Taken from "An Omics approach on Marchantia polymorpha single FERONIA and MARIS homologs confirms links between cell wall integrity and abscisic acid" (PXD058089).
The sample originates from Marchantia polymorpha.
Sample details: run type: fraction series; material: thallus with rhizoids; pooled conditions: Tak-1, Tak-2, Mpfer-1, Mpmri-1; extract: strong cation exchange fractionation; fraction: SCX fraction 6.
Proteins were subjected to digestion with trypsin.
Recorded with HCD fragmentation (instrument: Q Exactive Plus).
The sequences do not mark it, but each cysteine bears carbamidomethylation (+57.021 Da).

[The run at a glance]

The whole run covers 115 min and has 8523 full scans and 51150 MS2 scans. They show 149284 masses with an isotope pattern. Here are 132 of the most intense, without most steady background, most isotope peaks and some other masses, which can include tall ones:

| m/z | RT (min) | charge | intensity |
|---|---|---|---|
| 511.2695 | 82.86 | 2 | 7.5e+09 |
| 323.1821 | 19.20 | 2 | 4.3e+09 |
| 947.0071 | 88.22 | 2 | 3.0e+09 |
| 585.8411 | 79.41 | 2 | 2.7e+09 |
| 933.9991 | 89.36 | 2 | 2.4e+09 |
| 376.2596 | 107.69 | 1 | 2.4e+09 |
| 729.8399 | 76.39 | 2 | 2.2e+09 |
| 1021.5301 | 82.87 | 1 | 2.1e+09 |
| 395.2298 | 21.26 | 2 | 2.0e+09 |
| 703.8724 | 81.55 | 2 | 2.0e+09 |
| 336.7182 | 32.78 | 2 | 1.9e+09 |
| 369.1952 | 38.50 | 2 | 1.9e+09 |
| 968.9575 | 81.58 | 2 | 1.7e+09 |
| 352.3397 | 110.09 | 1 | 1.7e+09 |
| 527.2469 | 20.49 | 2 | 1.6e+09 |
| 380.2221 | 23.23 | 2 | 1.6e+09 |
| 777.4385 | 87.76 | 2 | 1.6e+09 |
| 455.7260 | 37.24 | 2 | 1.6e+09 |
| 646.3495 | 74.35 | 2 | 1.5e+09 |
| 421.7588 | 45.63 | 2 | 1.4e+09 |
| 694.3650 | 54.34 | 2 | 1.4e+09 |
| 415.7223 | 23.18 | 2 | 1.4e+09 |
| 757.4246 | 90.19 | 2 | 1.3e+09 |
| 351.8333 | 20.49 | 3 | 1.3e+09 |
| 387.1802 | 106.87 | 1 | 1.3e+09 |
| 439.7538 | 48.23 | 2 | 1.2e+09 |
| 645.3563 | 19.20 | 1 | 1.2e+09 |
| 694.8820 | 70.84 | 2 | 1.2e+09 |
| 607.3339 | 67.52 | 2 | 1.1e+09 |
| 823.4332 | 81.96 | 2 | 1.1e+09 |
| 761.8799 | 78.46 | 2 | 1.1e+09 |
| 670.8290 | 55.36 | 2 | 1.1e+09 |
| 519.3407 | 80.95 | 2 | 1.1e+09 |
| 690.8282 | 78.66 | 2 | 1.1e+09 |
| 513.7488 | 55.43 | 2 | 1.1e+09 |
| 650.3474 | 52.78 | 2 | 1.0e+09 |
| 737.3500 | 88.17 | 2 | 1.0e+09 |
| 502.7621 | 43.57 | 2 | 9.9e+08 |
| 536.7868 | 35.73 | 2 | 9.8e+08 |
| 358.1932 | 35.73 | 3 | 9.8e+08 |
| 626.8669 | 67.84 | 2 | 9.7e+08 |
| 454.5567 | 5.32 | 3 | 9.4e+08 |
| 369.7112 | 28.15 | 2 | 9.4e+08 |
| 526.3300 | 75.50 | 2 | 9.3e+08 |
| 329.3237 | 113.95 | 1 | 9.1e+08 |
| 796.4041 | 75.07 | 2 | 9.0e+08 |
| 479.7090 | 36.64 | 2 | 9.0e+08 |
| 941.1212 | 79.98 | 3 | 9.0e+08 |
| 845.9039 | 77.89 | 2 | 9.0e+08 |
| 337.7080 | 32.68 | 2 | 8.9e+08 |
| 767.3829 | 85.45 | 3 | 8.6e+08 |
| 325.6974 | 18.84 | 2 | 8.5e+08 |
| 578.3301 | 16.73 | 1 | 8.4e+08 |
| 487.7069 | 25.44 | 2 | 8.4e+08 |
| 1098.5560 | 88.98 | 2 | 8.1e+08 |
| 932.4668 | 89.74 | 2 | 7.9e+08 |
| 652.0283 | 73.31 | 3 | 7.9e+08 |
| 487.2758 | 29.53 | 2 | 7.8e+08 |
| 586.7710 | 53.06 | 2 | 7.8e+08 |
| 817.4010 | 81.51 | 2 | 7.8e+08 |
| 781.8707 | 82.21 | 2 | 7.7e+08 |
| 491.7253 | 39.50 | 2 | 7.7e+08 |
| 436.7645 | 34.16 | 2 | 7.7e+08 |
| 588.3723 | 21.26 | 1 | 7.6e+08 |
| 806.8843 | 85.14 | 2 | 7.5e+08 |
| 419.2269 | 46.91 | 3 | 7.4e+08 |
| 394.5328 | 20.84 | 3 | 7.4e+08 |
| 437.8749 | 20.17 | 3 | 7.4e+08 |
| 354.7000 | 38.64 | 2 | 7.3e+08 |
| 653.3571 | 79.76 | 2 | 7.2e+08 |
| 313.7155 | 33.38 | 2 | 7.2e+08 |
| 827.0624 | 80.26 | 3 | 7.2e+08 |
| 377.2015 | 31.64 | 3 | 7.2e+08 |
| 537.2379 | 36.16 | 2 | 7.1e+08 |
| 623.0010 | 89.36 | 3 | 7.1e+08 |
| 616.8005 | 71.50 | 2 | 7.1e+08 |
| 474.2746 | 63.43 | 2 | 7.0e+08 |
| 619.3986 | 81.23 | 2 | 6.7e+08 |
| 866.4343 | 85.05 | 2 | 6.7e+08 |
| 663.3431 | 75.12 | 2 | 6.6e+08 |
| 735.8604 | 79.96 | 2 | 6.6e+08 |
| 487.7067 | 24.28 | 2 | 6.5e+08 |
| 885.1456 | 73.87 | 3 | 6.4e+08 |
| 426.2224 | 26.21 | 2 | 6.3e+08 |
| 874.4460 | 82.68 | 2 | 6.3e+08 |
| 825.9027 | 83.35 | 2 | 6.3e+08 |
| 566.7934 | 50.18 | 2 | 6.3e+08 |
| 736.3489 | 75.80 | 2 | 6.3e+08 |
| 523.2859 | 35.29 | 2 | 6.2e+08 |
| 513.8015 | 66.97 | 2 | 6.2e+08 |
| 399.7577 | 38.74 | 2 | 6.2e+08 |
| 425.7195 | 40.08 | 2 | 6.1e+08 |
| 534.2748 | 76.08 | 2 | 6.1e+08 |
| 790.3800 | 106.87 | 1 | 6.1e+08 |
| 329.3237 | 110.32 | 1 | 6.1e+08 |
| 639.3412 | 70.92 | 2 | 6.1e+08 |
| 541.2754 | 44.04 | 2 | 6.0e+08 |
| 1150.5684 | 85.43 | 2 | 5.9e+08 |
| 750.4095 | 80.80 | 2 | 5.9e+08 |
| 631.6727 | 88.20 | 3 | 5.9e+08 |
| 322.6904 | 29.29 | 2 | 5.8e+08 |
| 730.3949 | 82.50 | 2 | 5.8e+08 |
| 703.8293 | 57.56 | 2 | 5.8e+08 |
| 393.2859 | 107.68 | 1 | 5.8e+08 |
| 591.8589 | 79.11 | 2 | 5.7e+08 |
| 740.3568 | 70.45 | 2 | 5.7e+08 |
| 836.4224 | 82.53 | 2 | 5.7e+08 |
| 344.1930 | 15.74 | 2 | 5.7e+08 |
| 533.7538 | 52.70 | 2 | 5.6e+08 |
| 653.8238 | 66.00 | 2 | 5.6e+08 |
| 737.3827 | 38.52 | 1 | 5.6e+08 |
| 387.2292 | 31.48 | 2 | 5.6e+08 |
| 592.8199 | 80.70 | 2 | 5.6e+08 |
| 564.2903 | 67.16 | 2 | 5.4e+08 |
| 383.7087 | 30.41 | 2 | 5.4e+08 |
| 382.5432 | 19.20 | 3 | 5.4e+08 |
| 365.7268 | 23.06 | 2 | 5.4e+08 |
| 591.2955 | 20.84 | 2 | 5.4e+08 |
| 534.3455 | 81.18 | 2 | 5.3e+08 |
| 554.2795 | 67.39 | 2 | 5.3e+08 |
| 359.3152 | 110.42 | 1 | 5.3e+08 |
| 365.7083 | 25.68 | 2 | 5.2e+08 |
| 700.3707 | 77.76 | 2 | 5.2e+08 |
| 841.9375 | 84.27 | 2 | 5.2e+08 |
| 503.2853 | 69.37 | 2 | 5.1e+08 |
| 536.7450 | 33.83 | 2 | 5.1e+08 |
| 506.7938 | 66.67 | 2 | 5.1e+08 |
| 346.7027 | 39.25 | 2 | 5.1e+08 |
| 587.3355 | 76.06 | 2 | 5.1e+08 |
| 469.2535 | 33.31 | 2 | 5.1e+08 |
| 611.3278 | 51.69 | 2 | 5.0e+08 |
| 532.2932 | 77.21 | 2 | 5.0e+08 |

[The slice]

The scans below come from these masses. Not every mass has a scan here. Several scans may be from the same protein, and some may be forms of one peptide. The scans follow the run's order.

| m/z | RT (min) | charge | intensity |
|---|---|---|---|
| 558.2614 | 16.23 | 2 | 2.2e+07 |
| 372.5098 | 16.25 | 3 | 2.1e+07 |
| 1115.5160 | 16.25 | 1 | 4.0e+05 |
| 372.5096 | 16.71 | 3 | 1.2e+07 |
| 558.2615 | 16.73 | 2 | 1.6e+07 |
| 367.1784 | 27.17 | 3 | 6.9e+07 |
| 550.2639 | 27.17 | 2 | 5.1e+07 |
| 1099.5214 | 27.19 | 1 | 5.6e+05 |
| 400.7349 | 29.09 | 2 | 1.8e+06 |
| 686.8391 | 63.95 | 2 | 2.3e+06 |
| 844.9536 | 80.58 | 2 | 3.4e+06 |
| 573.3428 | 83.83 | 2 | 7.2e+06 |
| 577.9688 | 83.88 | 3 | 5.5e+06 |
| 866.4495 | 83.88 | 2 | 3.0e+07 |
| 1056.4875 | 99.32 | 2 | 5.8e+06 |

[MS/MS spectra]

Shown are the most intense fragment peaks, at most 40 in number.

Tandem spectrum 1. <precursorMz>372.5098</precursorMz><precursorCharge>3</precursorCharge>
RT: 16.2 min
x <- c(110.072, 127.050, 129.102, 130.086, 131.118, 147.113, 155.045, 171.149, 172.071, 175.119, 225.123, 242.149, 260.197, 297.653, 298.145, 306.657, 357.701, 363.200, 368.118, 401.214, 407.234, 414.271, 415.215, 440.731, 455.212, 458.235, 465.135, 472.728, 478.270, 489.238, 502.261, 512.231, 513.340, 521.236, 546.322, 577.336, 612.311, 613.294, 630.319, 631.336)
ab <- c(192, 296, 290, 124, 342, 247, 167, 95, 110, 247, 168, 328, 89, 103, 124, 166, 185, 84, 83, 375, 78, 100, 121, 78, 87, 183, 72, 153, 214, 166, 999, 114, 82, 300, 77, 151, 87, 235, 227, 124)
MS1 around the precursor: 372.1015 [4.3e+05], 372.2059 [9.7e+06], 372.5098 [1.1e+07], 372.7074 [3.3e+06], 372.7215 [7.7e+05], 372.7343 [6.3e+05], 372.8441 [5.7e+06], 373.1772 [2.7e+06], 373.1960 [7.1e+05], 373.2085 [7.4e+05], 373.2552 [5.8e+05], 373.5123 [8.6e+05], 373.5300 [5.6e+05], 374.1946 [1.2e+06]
Candidate: GNDDHVAM(ox)IK
Est. probability: 0.99
From: 14-3-3 domain-containing protein (AXG93_1130s1190, A0A176VJA6)
Peaks accounted for:
147.113,y1
260.197,y2
407.234,y3
478.270,y4
577.336,y5
357.701,y6 2+
415.215,y7 2+
472.728,y8 2+
172.071,b2
129.102,y1-H2O
130.086,y1-NH3
414.271,y4-CH4SO
513.340,y5-CH4SO
440.731,y8-CH4SO 2+
521.236,y9-NH3 2+
155.045,b2-NH3
368.118,internal-DDH
110.072,immonium H

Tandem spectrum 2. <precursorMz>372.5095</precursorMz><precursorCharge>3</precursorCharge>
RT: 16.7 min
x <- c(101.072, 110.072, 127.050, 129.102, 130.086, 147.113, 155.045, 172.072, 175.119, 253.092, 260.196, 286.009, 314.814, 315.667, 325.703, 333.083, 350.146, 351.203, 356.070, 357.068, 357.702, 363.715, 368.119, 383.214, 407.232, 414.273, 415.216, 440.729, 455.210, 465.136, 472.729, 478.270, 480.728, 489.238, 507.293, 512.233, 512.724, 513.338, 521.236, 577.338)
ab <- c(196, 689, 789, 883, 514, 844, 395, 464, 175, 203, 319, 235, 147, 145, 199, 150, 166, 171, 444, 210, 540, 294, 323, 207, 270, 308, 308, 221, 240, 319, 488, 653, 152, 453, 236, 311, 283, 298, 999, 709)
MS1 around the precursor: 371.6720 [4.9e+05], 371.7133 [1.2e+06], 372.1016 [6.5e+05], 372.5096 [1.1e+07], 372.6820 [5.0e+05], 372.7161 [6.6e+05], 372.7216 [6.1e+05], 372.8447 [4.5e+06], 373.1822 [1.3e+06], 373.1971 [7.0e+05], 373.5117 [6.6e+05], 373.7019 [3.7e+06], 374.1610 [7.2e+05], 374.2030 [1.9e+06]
The same precursor as scan 1. Shared peaks include scan 1's y1, y2, y3, y4, y5, y6 2+, y7 2+ and y8 2+.
Candidate: GNDDHVAM(ox)IK
Est. probability: 0.99
From: 14-3-3 domain-containing protein (AXG93_1130s1190, A0A176VJA6)
Peaks accounted for:
147.113,y1
260.196,y2
407.232,y3
478.270,y4
577.338,y5
357.702,y6 2+
415.216,y7 2+
472.729,y8 2+
172.072,b2
129.102,y1-H2O
130.086,y1-NH3
414.273,y4-CH4SO
513.338,y5-CH4SO
325.703,y6-CH4SO 2+
383.214,y7-CH4SO 2+
440.729,y8-CH4SO 2+
521.236,y9-NH3 2+
155.045,b2-NH3
253.092,internal-DH
368.119,internal-DDH
455.210,internal-HVAM(ox)
110.072,immonium H

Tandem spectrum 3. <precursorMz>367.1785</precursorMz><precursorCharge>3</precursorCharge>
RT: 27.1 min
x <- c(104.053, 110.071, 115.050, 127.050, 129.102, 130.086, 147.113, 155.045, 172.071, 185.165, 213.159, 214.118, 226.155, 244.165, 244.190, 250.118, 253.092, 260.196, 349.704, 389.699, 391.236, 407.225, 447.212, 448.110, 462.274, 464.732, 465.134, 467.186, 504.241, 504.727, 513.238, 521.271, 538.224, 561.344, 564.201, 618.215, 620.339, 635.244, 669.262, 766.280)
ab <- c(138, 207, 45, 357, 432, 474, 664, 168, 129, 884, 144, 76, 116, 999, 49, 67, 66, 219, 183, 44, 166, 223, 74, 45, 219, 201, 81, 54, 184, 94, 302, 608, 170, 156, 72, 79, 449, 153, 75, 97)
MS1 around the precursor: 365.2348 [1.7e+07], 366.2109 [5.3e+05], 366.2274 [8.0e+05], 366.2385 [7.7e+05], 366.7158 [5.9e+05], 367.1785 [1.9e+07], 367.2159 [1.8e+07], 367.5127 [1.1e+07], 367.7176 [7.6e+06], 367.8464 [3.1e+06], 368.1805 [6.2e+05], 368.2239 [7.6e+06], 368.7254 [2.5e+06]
Relative to scan 2, the neutral mass is about 15.99 Da lighter. Shared peaks include scan 2's b2, y1 and y2. Moved by the same mass, divided by the ion's charge: that scan's y3 to 391.236, y4 to 462.274, y5 to 561.344, y6 2+ to 349.704, y8 2+ to 464.732.
Candidate: GNDDHVAMIK
Est. probability: 0.99
From: 14-3-3 domain-containing protein (AXG93_1130s1190, A0A176VJA6)
Peaks accounted for:
147.113,y1
260.196,y2
391.236,y3
462.274,y4
561.344,y5
349.704,y6 2+
464.732,y8 2+
172.071,b2
129.102,y1-H2O
130.086,y1-NH3
513.238,y9-NH3 2+
155.045,b2-NH3
467.186,internal-DDHV
104.053,immonium M
110.071,immonium H

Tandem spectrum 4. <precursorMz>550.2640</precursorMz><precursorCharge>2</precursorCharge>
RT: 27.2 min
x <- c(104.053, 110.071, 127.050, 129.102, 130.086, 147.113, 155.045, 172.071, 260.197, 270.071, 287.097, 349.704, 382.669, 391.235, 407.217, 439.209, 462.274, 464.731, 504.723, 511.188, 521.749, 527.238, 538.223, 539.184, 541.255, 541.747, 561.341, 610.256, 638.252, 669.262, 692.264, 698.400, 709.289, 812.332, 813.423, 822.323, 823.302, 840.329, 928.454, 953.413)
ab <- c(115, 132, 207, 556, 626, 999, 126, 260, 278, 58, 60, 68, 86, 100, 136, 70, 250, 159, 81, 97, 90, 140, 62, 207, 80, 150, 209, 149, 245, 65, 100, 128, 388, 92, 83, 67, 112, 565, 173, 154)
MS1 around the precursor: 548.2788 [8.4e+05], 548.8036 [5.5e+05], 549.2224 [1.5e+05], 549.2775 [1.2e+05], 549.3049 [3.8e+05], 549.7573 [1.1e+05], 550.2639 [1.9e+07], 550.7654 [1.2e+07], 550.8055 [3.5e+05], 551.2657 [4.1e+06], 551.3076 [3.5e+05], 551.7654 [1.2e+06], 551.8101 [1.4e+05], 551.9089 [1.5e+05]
Same neutral mass as scan 3, in a different charge state and at about the same time. Shared peaks include that scan's b2, y1, y2, y3, y4, y5, y6 2+ and y8 2+.
Candidate: GNDDHVAMIK
Est. probability: 0.99
From: 14-3-3 domain-containing protein (AXG93_1130s1190, A0A176VJA6)
Peaks accounted for:
147.113,y1
260.197,y2
391.235,y3
462.274,y4
561.341,y5
698.400,y6
349.704,y6 2+
813.423,y7
407.217,y7 2+
928.454,y8
464.731,y8 2+
521.749,y9 2+
172.071,b2
287.097,b3
539.184,b5
638.252,b6
709.289,b7
840.329,b8
953.413,b9
129.102,y1-H2O
130.086,y1-NH3
155.045,b2-NH3
270.071,b3-NH3
692.264,b7-NH3
822.323,b8-H2O
823.302,b8-NH3
511.188,a5
610.256,a6
812.332,a8
541.255,p-H2O 2+
541.747,p-NH3 2+
439.209,internal-HVAM
104.053,immonium M
110.071,immonium H

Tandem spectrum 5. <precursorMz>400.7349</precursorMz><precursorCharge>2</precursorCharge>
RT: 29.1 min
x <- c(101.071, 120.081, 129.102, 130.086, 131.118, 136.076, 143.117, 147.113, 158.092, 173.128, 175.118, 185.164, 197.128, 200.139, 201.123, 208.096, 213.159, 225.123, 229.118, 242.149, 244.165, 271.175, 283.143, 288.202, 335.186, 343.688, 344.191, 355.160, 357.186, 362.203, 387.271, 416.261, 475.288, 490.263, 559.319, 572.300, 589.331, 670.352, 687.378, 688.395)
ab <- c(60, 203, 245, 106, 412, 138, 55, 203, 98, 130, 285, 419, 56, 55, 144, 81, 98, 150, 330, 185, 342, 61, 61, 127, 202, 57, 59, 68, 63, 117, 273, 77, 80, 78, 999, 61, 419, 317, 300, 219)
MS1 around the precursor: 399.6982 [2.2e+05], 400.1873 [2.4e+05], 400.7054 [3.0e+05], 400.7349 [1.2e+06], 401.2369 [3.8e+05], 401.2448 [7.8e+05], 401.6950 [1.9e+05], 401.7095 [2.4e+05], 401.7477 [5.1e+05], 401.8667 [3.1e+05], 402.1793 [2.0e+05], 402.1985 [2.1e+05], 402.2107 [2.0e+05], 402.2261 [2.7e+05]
Candidate: LQGDVIR
Est. probability: 0.80
From: DUF4097 domain-containing protein (AXG93_154s1870, A0A176VJY2), if the peptide is right
Peaks accounted for:
175.118,y1
288.202,y2
387.271,y3
559.319,y5
687.378,y6
344.191,y6 2+
242.149,b2
158.092,y1-NH3
670.352,y6-NH3
335.186,y6-H2O 2+
225.123,b2-NH3
271.175,a3
101.071,immonium Q
Further peaks fit a co-eluting peptide: IVNLGSAK [z=2] - y1 147.113, b2 213.159, y4 362.203, y5 475.288, y6 589.331, y7 688.395

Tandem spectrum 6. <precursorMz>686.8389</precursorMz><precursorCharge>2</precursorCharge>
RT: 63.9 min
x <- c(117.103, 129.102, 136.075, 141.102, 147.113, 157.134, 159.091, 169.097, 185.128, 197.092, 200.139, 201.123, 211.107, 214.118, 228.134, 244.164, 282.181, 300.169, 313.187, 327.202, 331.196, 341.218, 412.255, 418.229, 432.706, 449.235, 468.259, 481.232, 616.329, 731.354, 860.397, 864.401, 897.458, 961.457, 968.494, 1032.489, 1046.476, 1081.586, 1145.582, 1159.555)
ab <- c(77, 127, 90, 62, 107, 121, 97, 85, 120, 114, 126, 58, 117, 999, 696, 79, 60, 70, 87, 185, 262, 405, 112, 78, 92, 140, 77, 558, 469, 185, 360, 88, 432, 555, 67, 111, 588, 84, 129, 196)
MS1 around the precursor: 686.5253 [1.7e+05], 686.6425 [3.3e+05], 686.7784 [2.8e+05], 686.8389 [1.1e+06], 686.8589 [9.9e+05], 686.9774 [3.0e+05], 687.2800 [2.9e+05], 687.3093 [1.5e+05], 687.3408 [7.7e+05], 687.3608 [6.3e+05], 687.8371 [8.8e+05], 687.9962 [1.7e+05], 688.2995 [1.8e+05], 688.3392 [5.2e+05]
Candidate: VNIWEDPTSPSK
Est. probability: 0.99
From: Uncharacterized protein (AXG93_2779s1060, A0A176W3D8)
Peaks accounted for:
147.113,y1
331.196,y3
418.229,y4
616.329,y6
731.354,y7
860.397,y8
1046.476,y9
1159.555,y10
214.118,b2
327.202,b3
129.102,y1-H2O
313.187,y3-H2O
197.092,b2-NH3
300.169,internal-IW
159.091,immonium W
Further peaks fit a co-eluting peptide: VQLAPPMVSQM(ox)R [z=2] - b2 228.134, b3 341.218, b4 412.255, y7 864.401, y8 961.457, y9 1032.489, y10 1145.582

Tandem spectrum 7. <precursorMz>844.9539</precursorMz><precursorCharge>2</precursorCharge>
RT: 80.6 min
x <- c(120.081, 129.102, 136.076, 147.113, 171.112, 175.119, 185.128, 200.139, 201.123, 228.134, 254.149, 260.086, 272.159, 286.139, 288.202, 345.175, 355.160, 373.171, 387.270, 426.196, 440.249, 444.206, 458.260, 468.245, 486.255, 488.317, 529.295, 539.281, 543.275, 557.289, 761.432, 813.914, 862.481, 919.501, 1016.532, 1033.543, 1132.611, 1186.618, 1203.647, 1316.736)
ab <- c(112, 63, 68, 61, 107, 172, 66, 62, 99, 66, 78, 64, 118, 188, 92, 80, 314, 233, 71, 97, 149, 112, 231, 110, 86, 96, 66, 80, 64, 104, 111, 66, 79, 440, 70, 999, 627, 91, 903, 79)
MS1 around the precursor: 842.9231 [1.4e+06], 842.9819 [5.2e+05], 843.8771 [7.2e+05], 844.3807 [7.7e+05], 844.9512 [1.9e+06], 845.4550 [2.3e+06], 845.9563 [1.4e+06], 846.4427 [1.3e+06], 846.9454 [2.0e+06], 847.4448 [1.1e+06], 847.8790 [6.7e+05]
Candidate: LGDSIAVNGTCLTVIR
Est. probability: 0.99
From: Riboflavin synthase (AXG93_3256s1560, A0A176VIZ5)
Peaks accounted for:
175.119,y1
288.202,y2
387.270,y3
488.317,y4
761.432,y6
862.481,y7
919.501,y8
1033.543,y9
1132.611,y10
1203.647,y11
1316.736,y12
171.112,b2
286.139,b3
373.171,b4
486.255,b5
557.289,b6
1186.618,y11-NH3
355.160,b4-H2O
468.245,b5-H2O
539.281,b6-H2O
345.175,a4
458.260,a5
529.295,a6
185.128,internal-IA
201.123,internal-SI
254.149,internal-SIA-H2O
260.086,internal-GDS
272.159,internal-SIA

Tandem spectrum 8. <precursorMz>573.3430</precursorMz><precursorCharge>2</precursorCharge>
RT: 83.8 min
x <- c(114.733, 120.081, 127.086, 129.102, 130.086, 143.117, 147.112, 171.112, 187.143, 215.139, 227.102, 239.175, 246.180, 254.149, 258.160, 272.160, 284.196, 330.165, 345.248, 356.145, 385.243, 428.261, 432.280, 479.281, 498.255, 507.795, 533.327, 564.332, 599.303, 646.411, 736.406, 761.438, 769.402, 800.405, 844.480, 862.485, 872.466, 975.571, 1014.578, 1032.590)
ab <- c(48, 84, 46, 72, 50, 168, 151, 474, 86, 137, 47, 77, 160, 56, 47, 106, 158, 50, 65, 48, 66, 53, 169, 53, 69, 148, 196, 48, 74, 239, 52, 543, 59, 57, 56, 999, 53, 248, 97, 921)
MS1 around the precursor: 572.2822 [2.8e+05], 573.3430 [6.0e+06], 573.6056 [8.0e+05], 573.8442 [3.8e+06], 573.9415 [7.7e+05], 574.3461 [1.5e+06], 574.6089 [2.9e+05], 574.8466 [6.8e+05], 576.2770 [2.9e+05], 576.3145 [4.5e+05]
Candidate: IGLTDLTSVVK
Est. probability: 0.99
From: EngC GTPase domain-containing protein (AXG93_702s1230, A0A176W965)
Peaks accounted for:
147.112,y1
246.180,y2
345.248,y3
432.280,y4
533.327,y5
646.411,y6
761.438,y7
862.485,y8
975.571,y9
1032.590,y10
171.112,b2
284.196,b3
385.243,b4
129.102,y1-H2O
130.086,y1-NH3
258.160,y5-H2O 2+
844.480,y8-H2O
479.281,y9-H2O 2+
1014.578,y10-H2O
507.795,y10-H2O 2+
143.117,a2
564.332,p-H2O 2+
187.143,internal-LT-CO
215.139,internal-LT
254.149,internal-GLT-H2O
272.160,internal-GLT
330.165,internal-LTD

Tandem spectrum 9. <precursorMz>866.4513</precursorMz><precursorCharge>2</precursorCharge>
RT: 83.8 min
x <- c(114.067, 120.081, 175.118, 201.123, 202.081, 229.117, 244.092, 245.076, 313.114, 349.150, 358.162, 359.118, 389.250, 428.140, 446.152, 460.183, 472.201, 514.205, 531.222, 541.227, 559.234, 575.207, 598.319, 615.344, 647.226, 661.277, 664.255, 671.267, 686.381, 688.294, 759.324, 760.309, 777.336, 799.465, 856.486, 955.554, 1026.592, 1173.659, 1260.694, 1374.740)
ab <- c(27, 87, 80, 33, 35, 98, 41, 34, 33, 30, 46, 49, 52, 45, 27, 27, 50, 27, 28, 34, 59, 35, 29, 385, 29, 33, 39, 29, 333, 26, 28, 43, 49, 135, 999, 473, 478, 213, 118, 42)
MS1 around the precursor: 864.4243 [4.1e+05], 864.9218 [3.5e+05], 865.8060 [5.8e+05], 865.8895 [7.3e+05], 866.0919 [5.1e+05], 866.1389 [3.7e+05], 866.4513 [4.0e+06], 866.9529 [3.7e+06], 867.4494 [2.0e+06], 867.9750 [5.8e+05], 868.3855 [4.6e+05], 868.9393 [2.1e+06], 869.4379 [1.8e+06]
Candidate: LDENSFAVGLAPETLR
Est. probability: 0.99
From: Riboflavin synthase (AXG93_3256s1560, A0A176VIZ5)
Peaks accounted for:
175.118,y1
389.250,y3
615.344,y5
686.381,y6
799.465,y7
856.486,y8
955.554,y9
1026.592,y10
1173.659,y11
1260.694,y12
1374.740,y13
229.117,b2
358.162,b3
472.201,b4
559.234,b5
777.336,b7
598.319,y5-NH3
541.227,b5-H2O
688.294,b6-H2O
759.324,b7-H2O
760.309,b7-NH3
201.123,a2
202.081,internal-NS
244.092,internal-EN
245.076,internal-DE
349.150,internal-NSF
359.118,internal-DEN
446.152,internal-DENS
120.081,immonium F

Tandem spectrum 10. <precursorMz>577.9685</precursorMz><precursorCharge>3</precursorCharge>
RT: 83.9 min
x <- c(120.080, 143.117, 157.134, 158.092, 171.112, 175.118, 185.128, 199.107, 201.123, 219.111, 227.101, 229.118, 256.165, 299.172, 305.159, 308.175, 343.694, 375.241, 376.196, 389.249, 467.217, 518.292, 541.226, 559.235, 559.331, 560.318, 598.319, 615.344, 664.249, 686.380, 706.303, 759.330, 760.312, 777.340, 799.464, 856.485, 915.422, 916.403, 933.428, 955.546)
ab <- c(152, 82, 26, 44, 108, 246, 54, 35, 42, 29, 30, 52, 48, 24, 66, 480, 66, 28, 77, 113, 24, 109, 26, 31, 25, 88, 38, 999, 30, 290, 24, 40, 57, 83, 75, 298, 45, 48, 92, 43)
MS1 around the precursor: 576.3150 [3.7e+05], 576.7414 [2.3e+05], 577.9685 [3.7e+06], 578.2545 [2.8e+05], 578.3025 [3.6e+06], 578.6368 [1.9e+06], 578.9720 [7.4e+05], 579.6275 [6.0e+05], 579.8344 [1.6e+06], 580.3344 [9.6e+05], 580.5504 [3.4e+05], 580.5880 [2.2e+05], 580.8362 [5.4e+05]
The same neutral mass as scan 9, at another charge and at about the same time. Recurring here: scan 9's b7, y1, y3, y5, y6, y7, y8 and y9.
Candidate: LDENSFAVGLAPETLR
Est. probability: 0.99
From: Riboflavin synthase (AXG93_3256s1560, A0A176VIZ5)
Peaks accounted for:
175.118,y1
389.249,y3
518.292,y4
615.344,y5
308.175,y5 2+
686.380,y6
343.694,y6 2+
799.464,y7
856.485,y8
955.546,y9
229.118,b2
559.235,b5
706.303,b6
777.340,b7
933.428,b9
158.092,y1-NH3
598.319,y5-NH3
299.172,y5-H2O 2+
541.226,b5-H2O
759.330,b7-H2O
760.312,b7-NH3
915.422,b9-H2O
916.403,b9-NH3
201.123,a2
143.117,internal-AV-CO
157.134,internal-LA-CO
171.112,internal-AV
185.128,internal-LA
199.107,internal-PE-CO
219.111,internal-FA
227.101,internal-PE
120.080,immonium F

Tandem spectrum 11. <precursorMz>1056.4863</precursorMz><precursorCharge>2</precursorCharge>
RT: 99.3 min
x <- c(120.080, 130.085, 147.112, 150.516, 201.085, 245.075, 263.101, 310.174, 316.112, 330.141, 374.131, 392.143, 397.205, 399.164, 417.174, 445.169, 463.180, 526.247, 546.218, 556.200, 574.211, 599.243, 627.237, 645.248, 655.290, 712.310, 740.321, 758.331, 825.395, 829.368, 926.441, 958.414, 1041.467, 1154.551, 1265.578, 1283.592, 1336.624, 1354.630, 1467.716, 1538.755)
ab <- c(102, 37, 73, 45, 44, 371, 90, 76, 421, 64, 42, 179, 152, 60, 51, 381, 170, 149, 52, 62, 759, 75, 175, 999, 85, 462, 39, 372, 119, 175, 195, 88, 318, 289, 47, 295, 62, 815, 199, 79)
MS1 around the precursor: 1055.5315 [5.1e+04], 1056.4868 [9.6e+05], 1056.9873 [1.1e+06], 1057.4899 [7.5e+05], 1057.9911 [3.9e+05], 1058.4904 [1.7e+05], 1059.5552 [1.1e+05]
Candidate: (pyro)-QAFDEAIAELDTLGEESYK
Est. probability: 0.99
From: 14-3-3 domain-containing protein (AXG93_1130s1190, A0A176VJA6)
Peaks accounted for:
147.112,y1
310.174,y2
397.205,y3
526.247,y4
655.290,y5
712.310,y6
825.395,y7
926.441,y8
1041.467,y9
1154.551,y10
1283.592,y11
1354.630,y12
1467.716,y13
1538.755,y14
330.141,b3
445.169,b4
574.211,b5
645.248,b6
758.331,b7
829.368,b8
958.414,b9
130.085,y1-NH3
1265.578,y11-H2O
1336.624,y12-H2O
556.200,b5-H2O
627.237,b6-H2O
740.321,b7-H2O
417.174,a4
546.218,a5
201.085,internal-EA
245.075,internal-DE
263.101,internal-FD
316.112,internal-DEA
374.131,internal-FDE-H2O
392.143,internal-FDE
463.180,internal-AFDE
120.080,immonium F

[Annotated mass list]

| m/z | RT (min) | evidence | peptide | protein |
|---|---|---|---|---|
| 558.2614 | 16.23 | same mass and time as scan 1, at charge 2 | GNDDHVAM(ox)IK | 14-3-3 domain-containing protein (A0A176VJA6) |
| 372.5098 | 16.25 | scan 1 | GNDDHVAM(ox)IK | 14-3-3 domain-containing protein (A0A176VJA6) |
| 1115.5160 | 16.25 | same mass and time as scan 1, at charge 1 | GNDDHVAM(ox)IK | 14-3-3 domain-containing protein (A0A176VJA6) |
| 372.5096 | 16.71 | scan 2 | GNDDHVAM(ox)IK | 14-3-3 domain-containing protein (A0A176VJA6) |
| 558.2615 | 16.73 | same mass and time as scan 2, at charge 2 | GNDDHVAM(ox)IK | 14-3-3 domain-containing protein (A0A176VJA6) |
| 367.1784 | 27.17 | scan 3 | GNDDHVAMIK | 14-3-3 domain-containing protein (A0A176VJA6) |
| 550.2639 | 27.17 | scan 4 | GNDDHVAMIK | 14-3-3 domain-containing protein (A0A176VJA6) |
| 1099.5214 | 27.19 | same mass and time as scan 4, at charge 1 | GNDDHVAMIK | 14-3-3 domain-containing protein (A0A176VJA6) |
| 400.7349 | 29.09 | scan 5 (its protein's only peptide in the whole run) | LQGDVIR (uncertain) | DUF4097 domain-containing protein (A0A176VJY2), if the peptide is right (rests on one peptide) |
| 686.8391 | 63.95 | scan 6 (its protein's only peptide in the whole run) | VNIWEDPTSPSK | Uncharacterized protein (A0A176W3D8) (rests on one peptide) |
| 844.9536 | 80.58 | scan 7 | LGDSIAVNGTCLTVIR | Riboflavin synthase (A0A176VIZ5) |
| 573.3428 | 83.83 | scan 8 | IGLTDLTSVVK | EngC GTPase domain-containing protein (A0A176W965) |
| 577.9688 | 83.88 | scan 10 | LDENSFAVGLAPETLR | Riboflavin synthase (A0A176VIZ5) |
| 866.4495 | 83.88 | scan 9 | LDENSFAVGLAPETLR | Riboflavin synthase (A0A176VIZ5) |
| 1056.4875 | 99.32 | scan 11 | (pyro)-QAFDEAIAELDTLGEESYK | 14-3-3 domain-containing protein (A0A176VJA6) |

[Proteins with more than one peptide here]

- Scans 1, 2, 3, 4 and 11: 2 peptides of 14-3-3 domain-containing protein (AXG93_1130s1190, A0A176VJA6). These scans cover residues 80-89 and 203-221 of its 260 residues.
- Scans 7, 9 and 10: 2 peptides of Riboflavin synthase (AXG93_3256s1560, A0A176VIZ5). These scans cover residues 128-159 of its 554 residues.